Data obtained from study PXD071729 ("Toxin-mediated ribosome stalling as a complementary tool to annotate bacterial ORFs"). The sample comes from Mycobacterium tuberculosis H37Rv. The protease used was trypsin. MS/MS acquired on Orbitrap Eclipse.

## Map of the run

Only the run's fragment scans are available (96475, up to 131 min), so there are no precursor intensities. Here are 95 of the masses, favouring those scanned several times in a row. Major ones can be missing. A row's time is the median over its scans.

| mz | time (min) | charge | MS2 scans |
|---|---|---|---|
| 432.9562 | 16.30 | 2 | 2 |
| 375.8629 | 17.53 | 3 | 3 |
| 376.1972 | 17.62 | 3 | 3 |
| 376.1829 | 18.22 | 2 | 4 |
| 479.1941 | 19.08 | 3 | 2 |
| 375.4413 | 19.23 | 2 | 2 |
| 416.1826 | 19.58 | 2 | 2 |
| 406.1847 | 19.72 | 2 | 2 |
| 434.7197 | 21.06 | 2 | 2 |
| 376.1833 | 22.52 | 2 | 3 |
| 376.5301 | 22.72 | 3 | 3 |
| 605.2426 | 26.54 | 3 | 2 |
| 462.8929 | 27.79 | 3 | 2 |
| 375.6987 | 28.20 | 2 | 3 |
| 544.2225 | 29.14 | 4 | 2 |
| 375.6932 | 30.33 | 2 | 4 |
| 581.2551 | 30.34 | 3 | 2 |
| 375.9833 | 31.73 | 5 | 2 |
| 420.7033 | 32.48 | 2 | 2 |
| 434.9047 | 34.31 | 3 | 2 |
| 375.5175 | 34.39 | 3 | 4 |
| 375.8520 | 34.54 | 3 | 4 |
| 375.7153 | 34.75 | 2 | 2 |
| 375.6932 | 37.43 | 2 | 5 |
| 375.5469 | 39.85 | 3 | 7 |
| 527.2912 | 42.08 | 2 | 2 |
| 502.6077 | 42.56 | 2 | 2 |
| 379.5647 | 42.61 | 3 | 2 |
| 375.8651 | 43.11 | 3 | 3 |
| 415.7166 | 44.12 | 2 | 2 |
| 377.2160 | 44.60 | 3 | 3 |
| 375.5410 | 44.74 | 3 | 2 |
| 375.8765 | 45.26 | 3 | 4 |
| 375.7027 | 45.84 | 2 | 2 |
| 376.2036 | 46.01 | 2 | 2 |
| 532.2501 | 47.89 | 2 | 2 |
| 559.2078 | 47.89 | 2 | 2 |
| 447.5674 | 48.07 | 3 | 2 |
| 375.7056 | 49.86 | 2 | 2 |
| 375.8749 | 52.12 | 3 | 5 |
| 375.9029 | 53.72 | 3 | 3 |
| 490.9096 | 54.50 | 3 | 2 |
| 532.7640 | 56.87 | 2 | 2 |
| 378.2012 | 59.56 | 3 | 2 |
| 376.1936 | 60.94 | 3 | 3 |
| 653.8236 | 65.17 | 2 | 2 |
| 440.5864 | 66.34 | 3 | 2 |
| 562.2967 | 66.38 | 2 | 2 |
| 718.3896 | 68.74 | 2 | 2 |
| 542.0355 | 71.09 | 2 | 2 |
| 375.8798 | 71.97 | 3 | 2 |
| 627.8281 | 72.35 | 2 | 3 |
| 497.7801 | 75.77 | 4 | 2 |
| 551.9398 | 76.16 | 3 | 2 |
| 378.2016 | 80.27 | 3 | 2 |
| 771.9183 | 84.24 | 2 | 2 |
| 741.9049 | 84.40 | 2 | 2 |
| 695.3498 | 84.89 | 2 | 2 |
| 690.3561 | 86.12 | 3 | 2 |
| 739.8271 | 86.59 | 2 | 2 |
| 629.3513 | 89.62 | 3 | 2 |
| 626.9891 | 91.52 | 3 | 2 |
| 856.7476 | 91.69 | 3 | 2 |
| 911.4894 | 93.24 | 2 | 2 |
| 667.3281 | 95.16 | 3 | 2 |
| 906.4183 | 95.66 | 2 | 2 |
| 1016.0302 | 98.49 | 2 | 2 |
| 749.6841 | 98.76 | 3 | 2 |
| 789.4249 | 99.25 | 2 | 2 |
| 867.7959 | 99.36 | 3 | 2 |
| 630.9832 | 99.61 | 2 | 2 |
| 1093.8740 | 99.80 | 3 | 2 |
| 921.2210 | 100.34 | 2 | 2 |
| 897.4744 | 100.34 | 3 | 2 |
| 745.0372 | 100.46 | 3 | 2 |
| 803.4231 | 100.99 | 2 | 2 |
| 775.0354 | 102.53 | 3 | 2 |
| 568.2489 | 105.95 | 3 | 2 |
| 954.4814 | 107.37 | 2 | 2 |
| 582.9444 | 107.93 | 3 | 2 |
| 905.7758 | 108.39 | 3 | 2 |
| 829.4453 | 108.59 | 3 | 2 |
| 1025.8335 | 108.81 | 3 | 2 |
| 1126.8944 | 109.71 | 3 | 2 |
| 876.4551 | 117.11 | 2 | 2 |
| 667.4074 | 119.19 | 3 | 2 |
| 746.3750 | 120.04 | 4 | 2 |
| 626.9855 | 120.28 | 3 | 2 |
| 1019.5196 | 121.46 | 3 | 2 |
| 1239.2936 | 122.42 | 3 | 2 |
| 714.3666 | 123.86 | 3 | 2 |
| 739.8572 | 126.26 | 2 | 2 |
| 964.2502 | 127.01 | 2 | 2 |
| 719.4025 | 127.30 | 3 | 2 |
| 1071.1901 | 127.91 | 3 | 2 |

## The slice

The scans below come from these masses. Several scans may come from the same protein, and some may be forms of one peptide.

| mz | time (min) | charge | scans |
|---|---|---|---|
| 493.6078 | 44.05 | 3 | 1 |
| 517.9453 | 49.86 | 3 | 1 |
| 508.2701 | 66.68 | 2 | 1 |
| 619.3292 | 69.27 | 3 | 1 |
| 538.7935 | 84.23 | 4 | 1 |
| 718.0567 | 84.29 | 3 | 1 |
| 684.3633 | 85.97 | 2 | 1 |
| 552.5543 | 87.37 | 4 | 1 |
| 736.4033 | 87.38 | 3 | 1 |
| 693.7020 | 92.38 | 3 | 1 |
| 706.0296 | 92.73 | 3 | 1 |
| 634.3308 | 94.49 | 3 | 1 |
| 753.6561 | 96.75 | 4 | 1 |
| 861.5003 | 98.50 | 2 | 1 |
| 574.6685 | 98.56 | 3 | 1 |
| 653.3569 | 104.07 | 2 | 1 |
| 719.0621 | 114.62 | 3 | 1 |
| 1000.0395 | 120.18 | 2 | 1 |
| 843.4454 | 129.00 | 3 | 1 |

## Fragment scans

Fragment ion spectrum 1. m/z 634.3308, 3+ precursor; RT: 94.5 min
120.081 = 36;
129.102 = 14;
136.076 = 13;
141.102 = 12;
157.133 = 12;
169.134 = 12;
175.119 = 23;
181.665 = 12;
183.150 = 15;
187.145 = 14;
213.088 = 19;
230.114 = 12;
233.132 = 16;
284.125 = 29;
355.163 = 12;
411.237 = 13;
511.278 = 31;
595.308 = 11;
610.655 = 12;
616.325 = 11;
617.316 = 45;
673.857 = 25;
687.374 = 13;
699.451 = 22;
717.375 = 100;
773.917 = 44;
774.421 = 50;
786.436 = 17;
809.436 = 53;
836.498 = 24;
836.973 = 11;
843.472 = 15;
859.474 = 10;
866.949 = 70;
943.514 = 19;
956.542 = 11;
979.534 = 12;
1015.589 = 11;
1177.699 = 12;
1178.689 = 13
Matches: {"APDALSLPDAELRETFR": "99%"}
From: Arginine--tRNA ligase (argS, P9WFW5)
Assignments: 175.119 y1; 411.237 y6++; 511.278 y8++; 617.316 y10++; 673.857 y11++; 717.375 y12++; 773.917 y13++; 809.436 y14++; 866.949 y15++; 610.655 y16+++; 284.125 b3; 355.163 b4; 141.102 a2; 213.088 int(PD); 120.081 Imm-F; 774.421 y13++ M+1

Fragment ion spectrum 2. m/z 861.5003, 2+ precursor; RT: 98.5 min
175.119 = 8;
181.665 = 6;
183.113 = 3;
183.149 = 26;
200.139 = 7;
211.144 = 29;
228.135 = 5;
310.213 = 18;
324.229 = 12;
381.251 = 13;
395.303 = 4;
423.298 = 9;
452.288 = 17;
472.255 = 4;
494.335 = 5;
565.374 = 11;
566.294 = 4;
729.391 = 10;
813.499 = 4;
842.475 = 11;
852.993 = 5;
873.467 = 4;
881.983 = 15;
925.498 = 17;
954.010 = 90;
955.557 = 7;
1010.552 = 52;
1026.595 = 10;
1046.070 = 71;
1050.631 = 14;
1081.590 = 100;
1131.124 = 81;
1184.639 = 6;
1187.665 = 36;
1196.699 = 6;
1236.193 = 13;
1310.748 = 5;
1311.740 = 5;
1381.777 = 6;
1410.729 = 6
Matches: {"QVIANGLAIIGVTAPER": "90%"}
From: Arginine--tRNA ligase (argS, P9WFW5)
Assignments: 175.119 y1; 472.255 y4; 729.391 y7; 842.475 y8; 955.557 y9; 1026.595 y10; 1196.699 y12; 1310.748 y13; 1381.777 y14; 228.135 b2; 1050.631 b11; 566.294 b6-NH3; 200.139 a2; 852.993 p-NH3++; 1311.740 y13 M+1
Likely interfering peptide: IPIVAAIGSPVRPEGNAEQLNAVLR, 3+, precursor 862.16. Ions: 211.144 b2; 324.229 b3; 423.298 b4; 494.335 b5; 565.374 b6; 813.499 y7; 1184.639 y11; 1410.729 y13

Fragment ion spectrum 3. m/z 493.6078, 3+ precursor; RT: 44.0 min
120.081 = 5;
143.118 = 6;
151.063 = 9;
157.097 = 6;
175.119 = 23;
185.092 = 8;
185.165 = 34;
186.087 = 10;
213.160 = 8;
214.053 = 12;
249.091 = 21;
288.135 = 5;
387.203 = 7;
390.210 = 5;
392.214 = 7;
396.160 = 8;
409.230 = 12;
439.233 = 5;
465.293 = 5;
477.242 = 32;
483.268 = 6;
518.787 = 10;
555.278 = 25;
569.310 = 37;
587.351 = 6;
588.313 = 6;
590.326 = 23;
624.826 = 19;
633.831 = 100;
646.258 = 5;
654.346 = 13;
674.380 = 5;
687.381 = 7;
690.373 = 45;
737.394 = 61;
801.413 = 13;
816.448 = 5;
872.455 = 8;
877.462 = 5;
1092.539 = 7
Matches: {"VLETAASLREPHR": "99%"}
From: Arginine--tRNA ligase (argS, P9WFW5)
Assignments: 175.119 y1; 409.230 y3; 483.268 y8++; 518.787 y9++; 569.310 y10++; 633.831 y11++; 690.373 y12++; 213.160 b2; 877.462 y7-NH3; 439.233 y7-NH3++; 624.826 y11-H2O++; 654.346 b7-H2O; 185.165 a2
Likely interfering peptide: TM(ox)FISGASR, 2+, precursor 493.24. Ions: 249.091 b2; 390.210 y4; 396.160 b3; 477.242 y5; 590.326 y6; 737.394 y7

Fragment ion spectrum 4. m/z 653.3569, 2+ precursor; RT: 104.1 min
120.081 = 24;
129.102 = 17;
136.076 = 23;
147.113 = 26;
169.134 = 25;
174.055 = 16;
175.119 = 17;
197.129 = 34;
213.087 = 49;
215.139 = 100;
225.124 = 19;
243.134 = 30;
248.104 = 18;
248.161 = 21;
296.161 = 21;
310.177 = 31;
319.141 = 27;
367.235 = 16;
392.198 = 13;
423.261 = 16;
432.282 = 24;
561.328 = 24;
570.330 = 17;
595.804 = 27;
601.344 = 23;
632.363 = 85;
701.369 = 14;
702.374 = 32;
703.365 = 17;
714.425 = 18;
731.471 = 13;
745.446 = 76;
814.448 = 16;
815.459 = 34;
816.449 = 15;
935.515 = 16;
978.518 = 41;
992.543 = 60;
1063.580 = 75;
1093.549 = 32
Matches: {"ELAGW(kyn)LAEALTK": "90%"}
From: Arginine--tRNA ligase (argS, P9WFW5)
Assignments: 147.113 y1; 248.161 y2; 432.282 y4; 561.328 y5; 632.363 y6; 745.446 y7; 935.515 y8; 992.543 y9; 1063.580 y10; 243.134 b2; 129.102 y1-H2O; 225.124 b2-H2O; 296.161 b3-H2O; 215.139 a2; 248.104 int(GW(kyn)); 319.141 int(AGW(kyn))

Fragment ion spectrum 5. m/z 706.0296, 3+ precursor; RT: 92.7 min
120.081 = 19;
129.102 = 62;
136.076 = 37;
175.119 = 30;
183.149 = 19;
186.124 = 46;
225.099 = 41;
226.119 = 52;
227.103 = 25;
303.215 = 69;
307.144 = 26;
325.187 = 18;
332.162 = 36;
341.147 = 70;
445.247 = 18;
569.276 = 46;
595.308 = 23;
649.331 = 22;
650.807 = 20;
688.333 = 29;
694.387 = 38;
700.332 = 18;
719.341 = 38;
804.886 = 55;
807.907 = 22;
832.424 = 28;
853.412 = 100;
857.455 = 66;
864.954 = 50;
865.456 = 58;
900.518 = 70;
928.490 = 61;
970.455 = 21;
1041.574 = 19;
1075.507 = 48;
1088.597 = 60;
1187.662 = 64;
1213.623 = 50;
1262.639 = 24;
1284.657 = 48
Matches: {"SDGKPAYIAGDLAYYLDKR": "99%"}
From: Arginine--tRNA ligase (argS, P9WFW5)
Assignments: 175.119 y1; 303.215 y2; 694.387 y5; 857.455 y6; 928.490 y7; 1041.574 y8; 1213.623 y10; 1284.657 y11; 864.954 y15++; 719.341 b7; 832.424 b8; 1075.507 b11; 807.907 y14-NH3++; 332.162 int(PAY); 445.247 int(PAYI); 136.076 Imm-Y; 865.456 y15++ M+1

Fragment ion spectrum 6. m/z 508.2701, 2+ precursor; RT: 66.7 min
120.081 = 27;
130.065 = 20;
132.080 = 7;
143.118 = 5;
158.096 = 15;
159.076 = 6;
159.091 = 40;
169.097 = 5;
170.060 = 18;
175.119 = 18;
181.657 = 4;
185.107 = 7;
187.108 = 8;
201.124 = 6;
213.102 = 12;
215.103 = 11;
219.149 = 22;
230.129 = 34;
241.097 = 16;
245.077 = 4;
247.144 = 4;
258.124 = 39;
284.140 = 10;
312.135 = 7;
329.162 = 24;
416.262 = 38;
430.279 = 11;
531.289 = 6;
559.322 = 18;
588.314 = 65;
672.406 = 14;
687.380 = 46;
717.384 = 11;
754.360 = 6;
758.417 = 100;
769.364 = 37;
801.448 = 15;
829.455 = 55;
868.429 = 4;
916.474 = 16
Matches: {"WAAVGDALGR": "99%"}
From: Arginine--tRNA ligase (argS, P9WFW5)
Assignments: 175.119 y1; 416.262 y4; 531.289 y5; 588.314 y6; 687.380 y7; 758.417 y8; 829.455 y9; 258.124 b2; 329.162 b3; 230.129 a2; 159.091 Imm-W

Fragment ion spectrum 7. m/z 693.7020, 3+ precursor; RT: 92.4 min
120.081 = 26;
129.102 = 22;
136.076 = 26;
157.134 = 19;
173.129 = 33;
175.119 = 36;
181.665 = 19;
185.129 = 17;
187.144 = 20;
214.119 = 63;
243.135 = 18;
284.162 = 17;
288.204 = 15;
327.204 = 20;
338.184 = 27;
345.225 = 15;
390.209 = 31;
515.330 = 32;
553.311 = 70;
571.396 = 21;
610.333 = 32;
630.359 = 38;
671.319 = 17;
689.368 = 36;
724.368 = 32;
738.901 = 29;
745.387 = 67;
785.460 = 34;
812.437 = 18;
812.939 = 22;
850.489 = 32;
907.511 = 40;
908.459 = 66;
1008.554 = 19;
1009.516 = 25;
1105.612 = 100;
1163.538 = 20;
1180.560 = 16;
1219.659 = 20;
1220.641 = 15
Matches: {"VNLEFVSANPTGPIHIGGTR": "99%"}
From: Arginine--tRNA ligase (argS, P9WFW5)
Assignments: 175.119 y1; 390.209 y4; 850.489 y8; 907.511 y9; 1008.554 y10; 1105.612 y11; 553.311 y11++; 1219.659 y12; 610.333 y12++; 689.368 y14++; 738.901 y15++; 812.437 y16++; 214.119 b2; 327.204 b3; 243.135 int(LE); 120.081 Imm-F; 812.939 y16++ M+1
Likely interfering peptide: LAEKPFVLGNTYDDGLGIR, 3+, precursor 693.37. Ions: 185.129 b2; 288.204 y2; 345.225 y3; 515.330 y5; 630.359 y6; 745.387 y7; 785.460 b7; 1180.560 y11

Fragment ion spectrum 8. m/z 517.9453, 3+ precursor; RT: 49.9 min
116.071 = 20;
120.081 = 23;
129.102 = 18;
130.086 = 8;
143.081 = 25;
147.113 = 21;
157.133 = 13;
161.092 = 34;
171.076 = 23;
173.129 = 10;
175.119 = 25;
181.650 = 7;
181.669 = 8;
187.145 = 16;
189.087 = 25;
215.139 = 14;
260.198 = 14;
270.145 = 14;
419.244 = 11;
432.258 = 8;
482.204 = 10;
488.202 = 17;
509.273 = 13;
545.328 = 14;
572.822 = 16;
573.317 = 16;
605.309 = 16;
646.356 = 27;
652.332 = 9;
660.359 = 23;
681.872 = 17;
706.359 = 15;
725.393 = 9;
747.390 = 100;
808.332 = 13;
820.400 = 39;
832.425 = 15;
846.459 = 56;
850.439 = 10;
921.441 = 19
Matches: {"TSAFGDDKDRVVIK picked at isotope +1": "90%"}
From: Arginine--tRNA ligase (argS, P9WFW5)
Assignments: 147.113 y1; 260.198 y2; 572.822 y10++; 646.356 y11++; 681.872 y12++; 725.393 y13++; 189.087 b2; 129.102 y1-H2O; 130.086 y1-NH3; 171.076 b2-H2O; 161.092 a2; 120.081 Imm-F

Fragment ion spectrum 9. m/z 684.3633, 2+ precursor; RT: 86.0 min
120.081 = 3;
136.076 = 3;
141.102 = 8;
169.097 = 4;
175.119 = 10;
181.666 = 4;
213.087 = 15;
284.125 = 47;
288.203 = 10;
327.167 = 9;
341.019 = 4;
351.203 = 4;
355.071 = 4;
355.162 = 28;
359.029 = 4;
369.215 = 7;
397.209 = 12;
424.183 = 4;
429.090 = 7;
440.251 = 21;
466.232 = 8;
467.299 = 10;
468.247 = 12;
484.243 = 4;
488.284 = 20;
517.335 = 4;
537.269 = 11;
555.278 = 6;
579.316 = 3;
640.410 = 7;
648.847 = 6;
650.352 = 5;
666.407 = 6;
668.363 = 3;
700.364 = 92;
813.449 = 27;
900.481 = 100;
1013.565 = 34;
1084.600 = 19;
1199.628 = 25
Relative to scan 1, this peptide measures about 533.26 Da lighter. Shared peaks include scan 1's b3, b4 and y1.
Matches: {"APDALSLPDAELR": "99%"}
From: Arginine--tRNA ligase (argS, P9WFW5)
Assignments: 175.119 y1; 288.203 y2; 488.284 y4; 700.364 y6; 813.449 y7; 900.481 y8; 1013.565 y9; 1084.600 y10; 1199.628 y11; 648.847 y12++; 169.097 b2; 284.125 b3; 355.162 b4; 468.247 b5; 555.278 b6; 668.363 b7; 537.269 b6-H2O; 650.352 b7-H2O; 141.102 a2; 327.167 a4; 440.251 a5; 213.087 int(PD); 397.209 int(PDAL); 484.243 int(PDALS)

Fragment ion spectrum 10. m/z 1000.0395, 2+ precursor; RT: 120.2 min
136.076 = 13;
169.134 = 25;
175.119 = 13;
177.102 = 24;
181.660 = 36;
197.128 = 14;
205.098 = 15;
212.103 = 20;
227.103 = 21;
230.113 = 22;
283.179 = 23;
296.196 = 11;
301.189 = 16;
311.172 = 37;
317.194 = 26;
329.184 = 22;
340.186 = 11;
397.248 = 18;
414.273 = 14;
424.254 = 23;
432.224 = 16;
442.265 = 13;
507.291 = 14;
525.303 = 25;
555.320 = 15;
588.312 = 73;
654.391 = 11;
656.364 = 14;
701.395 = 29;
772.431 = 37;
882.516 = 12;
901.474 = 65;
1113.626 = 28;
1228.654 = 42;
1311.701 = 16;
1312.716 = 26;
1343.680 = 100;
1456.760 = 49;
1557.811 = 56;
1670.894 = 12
Matches: {"AGTVLTLDDLVEAIGVDAAR": "99%"}
From: Arginine--tRNA ligase (argS, P9WFW5)
Assignments: 175.119 y1; 317.194 y3; 432.224 y4; 588.312 y6; 701.395 y7; 772.431 y8; 901.474 y9; 1113.626 y11; 1228.654 y12; 1343.680 y13; 1456.760 y14; 1557.811 y15; 1670.894 y16; 230.113 b3; 329.184 b4; 442.265 b5; 212.103 b3-H2O; 311.172 b4-H2O; 424.254 b5-H2O; 525.303 b6-H2O; 301.189 a4; 414.273 a5

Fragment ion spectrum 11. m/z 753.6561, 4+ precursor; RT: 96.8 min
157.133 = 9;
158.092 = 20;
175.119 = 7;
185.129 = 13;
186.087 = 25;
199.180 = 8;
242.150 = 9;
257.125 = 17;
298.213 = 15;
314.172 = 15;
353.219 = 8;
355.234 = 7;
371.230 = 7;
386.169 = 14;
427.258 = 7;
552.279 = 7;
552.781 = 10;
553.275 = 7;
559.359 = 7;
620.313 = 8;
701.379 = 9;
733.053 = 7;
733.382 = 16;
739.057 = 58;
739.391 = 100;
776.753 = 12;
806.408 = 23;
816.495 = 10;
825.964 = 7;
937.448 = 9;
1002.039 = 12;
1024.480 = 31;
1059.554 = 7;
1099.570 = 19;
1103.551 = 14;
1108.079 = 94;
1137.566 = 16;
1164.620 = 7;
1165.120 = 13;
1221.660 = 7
Matches: {"NAAELALIPDTNHLELLNHDKEGTLLR picked at isotope +1": "90%"}
From: Arginine--tRNA ligase (argS, P9WFW5)
Assignments: 175.119 y1; 559.359 y5; 816.495 y7; 825.964 y14++; 1002.039 y17++; 1059.554 y18++; 1108.079 y19++; 739.057 y19+++; 1164.620 y20++; 776.753 y20+++; 186.087 b2; 257.125 b3; 386.169 b4; 1099.570 y19-NH3++; 552.279 b6-H2O; 158.092 a2; 157.133 int(LA-CO); 185.129 int(LA); 298.213 int(LAL); 314.172 int(AEL); 427.258 int(ELAL); 739.391 y19+++ M+1; 1165.120 y20++ M+1

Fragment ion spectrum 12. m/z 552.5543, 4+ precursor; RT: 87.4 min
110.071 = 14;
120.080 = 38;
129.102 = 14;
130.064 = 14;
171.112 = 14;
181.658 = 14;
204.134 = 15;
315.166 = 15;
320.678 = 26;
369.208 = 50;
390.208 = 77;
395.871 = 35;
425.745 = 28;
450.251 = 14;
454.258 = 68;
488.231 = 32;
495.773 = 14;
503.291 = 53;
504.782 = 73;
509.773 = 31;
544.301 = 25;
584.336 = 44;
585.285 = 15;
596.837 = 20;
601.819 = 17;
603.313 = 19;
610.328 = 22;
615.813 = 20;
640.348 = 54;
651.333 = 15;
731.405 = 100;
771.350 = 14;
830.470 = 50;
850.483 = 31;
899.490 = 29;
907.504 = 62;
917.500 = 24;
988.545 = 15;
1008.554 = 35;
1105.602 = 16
Relative to scan 7, the neutral mass is about 128.10 Da heavier. The peaks in common include scan 7's y4, y8, y9, y10, y11 and y12++.
Matches: {"KVNLEFVSANPTGPIHIGGTR": "99%"}
From: Arginine--tRNA ligase (argS, P9WFW5)
Assignments: 390.208 y4; 503.291 y5; 640.348 y6; 320.678 y6++; 850.483 y8; 425.745 y8++; 907.504 y9; 454.258 y9++; 1008.554 y10; 504.782 y10++; 1105.602 y11; 369.208 y11+++; 610.328 y12++; 584.336 b5; 731.405 b6; 830.470 b7; 917.500 b8; 988.545 b9; 495.773 y10-H2O++; 544.301 y11-H2O++; 601.819 y12-NH3++; 899.490 b8-H2O; 450.251 b8-H2O++; 171.112 int(IG); 110.071 Imm-H; 120.080 Imm-F

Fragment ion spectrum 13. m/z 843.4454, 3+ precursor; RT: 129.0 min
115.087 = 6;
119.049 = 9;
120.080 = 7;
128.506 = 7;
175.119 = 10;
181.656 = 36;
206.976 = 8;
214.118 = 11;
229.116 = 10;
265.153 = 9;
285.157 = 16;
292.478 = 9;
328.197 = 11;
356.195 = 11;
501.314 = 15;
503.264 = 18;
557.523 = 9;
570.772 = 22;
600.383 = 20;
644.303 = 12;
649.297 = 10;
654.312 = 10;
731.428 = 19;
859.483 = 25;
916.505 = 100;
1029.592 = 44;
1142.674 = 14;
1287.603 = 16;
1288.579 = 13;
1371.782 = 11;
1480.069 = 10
Matches: {"AAAAAFGDDPATVEVLIGQMVNLVR": "99%"}
From: Arginine--tRNA ligase (argS, P9WFW5)
Assignments: 175.119 y1; 501.314 y4; 600.383 y5; 731.428 y6; 859.483 y7; 916.505 y8; 1029.592 y9; 1142.674 y10; 214.118 b3; 285.157 b4; 356.195 b5; 503.264 b6; 1287.603 b14; 115.087 a2; 328.197 a5; 120.080 Imm-F

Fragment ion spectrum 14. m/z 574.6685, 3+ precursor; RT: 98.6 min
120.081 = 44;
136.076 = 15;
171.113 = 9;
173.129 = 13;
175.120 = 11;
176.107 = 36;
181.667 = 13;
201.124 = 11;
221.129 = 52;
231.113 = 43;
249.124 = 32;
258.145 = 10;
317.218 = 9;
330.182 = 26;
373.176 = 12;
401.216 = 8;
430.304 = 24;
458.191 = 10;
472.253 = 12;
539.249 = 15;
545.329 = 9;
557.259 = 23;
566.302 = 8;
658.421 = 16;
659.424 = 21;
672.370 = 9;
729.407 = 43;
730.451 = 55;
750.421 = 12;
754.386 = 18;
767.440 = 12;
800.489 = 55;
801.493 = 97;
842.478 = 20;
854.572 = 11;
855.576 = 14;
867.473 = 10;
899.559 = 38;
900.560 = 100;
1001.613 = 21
The same neutral mass as scan 2, at another charge and at about the same time. Recurring here: that scan's y1, y4 and y8.
Matches: {"QVIANGLAIIGVTAPER": "90%"}
From: Arginine--tRNA ligase (argS, P9WFW5)
Assignments: 175.120 y1; 401.216 y3; 472.253 y4; 672.370 y6; 842.478 y8; 767.440 b8; 750.421 b8-NH3
Likely interfering peptide: FTVAALDLGIK, 2+, precursor 574.34. Ions: 249.124 b2; 317.218 y3; 430.304 y4; 545.329 y5; 658.421 y6; 800.489 y8; 899.559 y9

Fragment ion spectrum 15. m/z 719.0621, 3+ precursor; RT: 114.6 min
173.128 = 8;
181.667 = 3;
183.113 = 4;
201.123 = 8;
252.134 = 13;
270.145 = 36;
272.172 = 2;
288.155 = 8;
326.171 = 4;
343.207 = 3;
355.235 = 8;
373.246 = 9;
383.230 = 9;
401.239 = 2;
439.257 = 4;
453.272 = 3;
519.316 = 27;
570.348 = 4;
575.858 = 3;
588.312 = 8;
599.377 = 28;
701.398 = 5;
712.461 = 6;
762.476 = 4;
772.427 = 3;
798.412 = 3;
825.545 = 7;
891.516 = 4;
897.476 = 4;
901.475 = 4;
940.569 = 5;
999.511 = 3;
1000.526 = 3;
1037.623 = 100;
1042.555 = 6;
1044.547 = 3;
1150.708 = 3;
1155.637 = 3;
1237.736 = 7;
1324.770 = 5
Relative to scan 10, this peptide measures about 156.10 Da heavier. The peaks in common include scan 10's y6, y7, y8 and y9.
Matches: {"RAGTVLTLDDLVEAIGVDAAR": "90%"}
From: Arginine--tRNA ligase (argS, P9WFW5)
Assignments: 588.312 y6; 701.398 y7; 772.427 y8; 901.475 y9; 1042.555 b10; 1155.637 b11
Likely interfering peptide: ISSLPDLLPLLEK, 2+, precursor 719.43. Ions: 201.123 b2; 288.155 b3; 401.239 b4; 599.377 y5; 712.461 y6; 825.545 y7; 940.569 y8; 1037.623 y9; 1150.708 y10; 1237.736 y11; 1324.770 y12

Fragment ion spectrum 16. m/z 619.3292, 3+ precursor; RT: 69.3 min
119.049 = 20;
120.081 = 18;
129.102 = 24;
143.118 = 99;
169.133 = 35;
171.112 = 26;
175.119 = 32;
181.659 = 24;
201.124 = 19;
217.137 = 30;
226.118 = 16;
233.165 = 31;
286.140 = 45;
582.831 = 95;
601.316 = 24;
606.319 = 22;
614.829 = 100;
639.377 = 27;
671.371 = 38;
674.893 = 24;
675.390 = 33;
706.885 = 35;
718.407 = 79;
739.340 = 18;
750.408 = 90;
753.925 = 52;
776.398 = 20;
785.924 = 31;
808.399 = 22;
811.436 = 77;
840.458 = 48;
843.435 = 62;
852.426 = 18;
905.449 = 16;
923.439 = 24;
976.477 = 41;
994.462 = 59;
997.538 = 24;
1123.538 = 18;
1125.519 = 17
Matches: {"GLDASALPQM(ox)VTVERPR": "90%"}
From: Arginine--tRNA ligase (argS, P9WFW5)
Assignments: 175.119 y1; 614.829 y10++; 671.371 y11++; 706.885 y12++; 750.408 y13++; 785.924 y14++; 843.435 y15++; 171.112 b2; 286.140 b3; 582.831 y10-CH4SO++; 606.319 y10-NH3++; 674.893 y12-CH4SO++; 718.407 y13-CH4SO++; 753.925 y14-CH4SO++; 811.436 y15-CH4SO++; 143.118 a2; 675.390 y12-CH4SO++ M+1

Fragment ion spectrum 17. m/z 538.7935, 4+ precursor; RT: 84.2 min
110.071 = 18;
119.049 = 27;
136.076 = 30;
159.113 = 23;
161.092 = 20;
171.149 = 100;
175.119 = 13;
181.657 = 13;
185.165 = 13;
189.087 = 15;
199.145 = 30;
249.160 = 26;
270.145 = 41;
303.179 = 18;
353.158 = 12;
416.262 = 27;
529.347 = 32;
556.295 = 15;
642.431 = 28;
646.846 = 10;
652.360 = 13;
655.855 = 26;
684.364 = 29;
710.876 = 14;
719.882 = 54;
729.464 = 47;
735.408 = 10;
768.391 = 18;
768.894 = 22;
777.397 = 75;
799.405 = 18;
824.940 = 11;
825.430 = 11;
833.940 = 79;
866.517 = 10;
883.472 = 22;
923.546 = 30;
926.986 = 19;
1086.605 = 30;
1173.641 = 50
Matches: {"VVTSVIDAGHSYGHSLLLAGR": "99%"}
From: Arginine--tRNA ligase (argS, P9WFW5)
Assignments: 175.119 y1; 303.179 y3; 416.262 y4; 529.347 y5; 642.431 y6; 729.464 y7; 866.517 y8; 923.546 y9; 1086.605 y10; 1173.641 y11; 655.855 y12++; 684.364 y13++; 719.882 y14++; 777.397 y15++; 833.940 y16++; 556.295 y16+++; 883.472 y17++; 926.986 y18++; 199.145 b2; 646.846 y12-H2O++; 710.876 y14-H2O++; 768.391 y15-H2O++; 824.940 y16-H2O++; 825.430 y16-NH3++; 171.149 a2; 161.092 int(TS-CO); 189.087 int(TS); 353.158 int(AGHS); 110.071 Imm-H; 136.076 Imm-Y; 768.894 y15-H2O++ M+1

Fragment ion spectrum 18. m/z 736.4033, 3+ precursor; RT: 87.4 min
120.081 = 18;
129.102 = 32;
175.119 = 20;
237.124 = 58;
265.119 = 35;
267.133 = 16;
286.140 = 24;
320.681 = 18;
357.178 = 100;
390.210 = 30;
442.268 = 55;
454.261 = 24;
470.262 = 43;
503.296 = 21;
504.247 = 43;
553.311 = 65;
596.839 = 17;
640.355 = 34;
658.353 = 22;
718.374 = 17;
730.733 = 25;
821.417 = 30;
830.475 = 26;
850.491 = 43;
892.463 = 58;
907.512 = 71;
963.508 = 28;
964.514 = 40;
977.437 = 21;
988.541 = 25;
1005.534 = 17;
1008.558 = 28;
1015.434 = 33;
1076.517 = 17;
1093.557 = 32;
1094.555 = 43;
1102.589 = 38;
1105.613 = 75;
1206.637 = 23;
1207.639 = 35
The same neutral mass as scan 12, in a different charge state and at about the same time. The peaks in common include that scan's y5, y6, y6++, y8, y9, y9++, y10 and y11.
Matches: {"KVNLEFVSANPTGPIHIGGTR": "99%"}
From: Arginine--tRNA ligase (argS, P9WFW5)
Assignments: 175.119 y1; 390.210 y4; 503.296 y5; 640.355 y6; 320.681 y6++; 850.491 y8; 907.512 y9; 454.261 y9++; 1008.558 y10; 1105.613 y11; 553.311 y11++; 830.475 b7; 988.541 b9; 1102.589 b10; 730.733 p-NH3+++; 357.178 int(NLE); 504.247 int(NLEF); 120.081 Imm-F
Likely interfering peptide: TPERDGYSAVQLAYGEISPR, 3+, precursor 737.04. Ions: 658.353 y6; 821.417 y7; 977.437 b9; 1005.534 y9

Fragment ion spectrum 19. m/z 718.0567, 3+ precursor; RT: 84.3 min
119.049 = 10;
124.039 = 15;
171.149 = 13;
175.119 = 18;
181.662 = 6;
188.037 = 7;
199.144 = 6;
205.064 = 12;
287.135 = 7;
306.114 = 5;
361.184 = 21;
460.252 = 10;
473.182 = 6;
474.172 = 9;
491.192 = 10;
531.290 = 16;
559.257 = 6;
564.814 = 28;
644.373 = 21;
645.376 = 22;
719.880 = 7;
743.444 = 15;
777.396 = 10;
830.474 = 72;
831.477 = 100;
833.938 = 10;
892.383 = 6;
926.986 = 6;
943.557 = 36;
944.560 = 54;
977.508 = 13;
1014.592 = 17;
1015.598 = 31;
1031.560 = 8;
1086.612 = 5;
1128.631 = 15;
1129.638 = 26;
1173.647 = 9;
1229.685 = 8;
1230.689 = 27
The same neutral mass as scan 17, in a different charge state and at about the same time. The peaks in common include that scan's b2, y1, y10, y11, y14++, y15++, y16++ and y18++.
Matches: {"VVTSVIDAGHSYGHSLLLAGR": "90%"}
From: Arginine--tRNA ligase (argS, P9WFW5)
Assignments: 175.119 y1; 1086.612 y10; 1173.647 y11; 719.880 y14++; 777.396 y15++; 833.938 y16++; 926.986 y18++; 977.508 y19++; 199.144 b2; 171.149 a2

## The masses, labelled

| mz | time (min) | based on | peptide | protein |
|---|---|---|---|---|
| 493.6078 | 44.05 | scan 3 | VLETAASLREPHR | argS |
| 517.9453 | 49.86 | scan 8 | TSAFGDDKDRVVIK picked at isotope +1 | argS |
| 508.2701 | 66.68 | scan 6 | WAAVGDALGR | argS |
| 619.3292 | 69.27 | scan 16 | GLDASALPQM(ox)VTVERPR | argS |
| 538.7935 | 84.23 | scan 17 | VVTSVIDAGHSYGHSLLLAGR | argS |
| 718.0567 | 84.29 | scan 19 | VVTSVIDAGHSYGHSLLLAGR | argS |
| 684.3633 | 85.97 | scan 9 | APDALSLPDAELR | argS |
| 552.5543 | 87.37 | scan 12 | KVNLEFVSANPTGPIHIGGTR | argS |
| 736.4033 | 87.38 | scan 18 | KVNLEFVSANPTGPIHIGGTR | argS |
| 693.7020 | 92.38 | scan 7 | VNLEFVSANPTGPIHIGGTR | argS |
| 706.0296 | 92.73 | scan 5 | SDGKPAYIAGDLAYYLDKR | argS |
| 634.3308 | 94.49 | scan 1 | APDALSLPDAELRETFR | argS |
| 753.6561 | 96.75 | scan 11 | NAAELALIPDTNHLELLNHDKEGTLLR picked at isotope +1 | argS |
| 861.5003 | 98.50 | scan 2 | QVIANGLAIIGVTAPER | argS |
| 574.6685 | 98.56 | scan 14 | QVIANGLAIIGVTAPER | argS |
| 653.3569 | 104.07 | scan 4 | ELAGW(kyn)LAEALTK | argS |
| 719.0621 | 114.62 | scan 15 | RAGTVLTLDDLVEAIGVDAAR | argS |
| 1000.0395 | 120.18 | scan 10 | AGTVLTLDDLVEAIGVDAAR | argS |
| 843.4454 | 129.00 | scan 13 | AAAAAFGDDPATVEVLIGQMVNLVR | argS |

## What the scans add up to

- Scans 1, 2, 3, 4, 5, 6, 7, 8, 9, 10, 11, 12, 13, 14, 15, 16, 17, 18 and 19: 16 peptides of Arginine--tRNA ligase (argS, P9WFW5). These scans cover residues 22-38, 63-74, 101-152, 211-227, 288-320, 344-368, 378-398, 442-468, 476-488 and 533-549 of its 550 residues.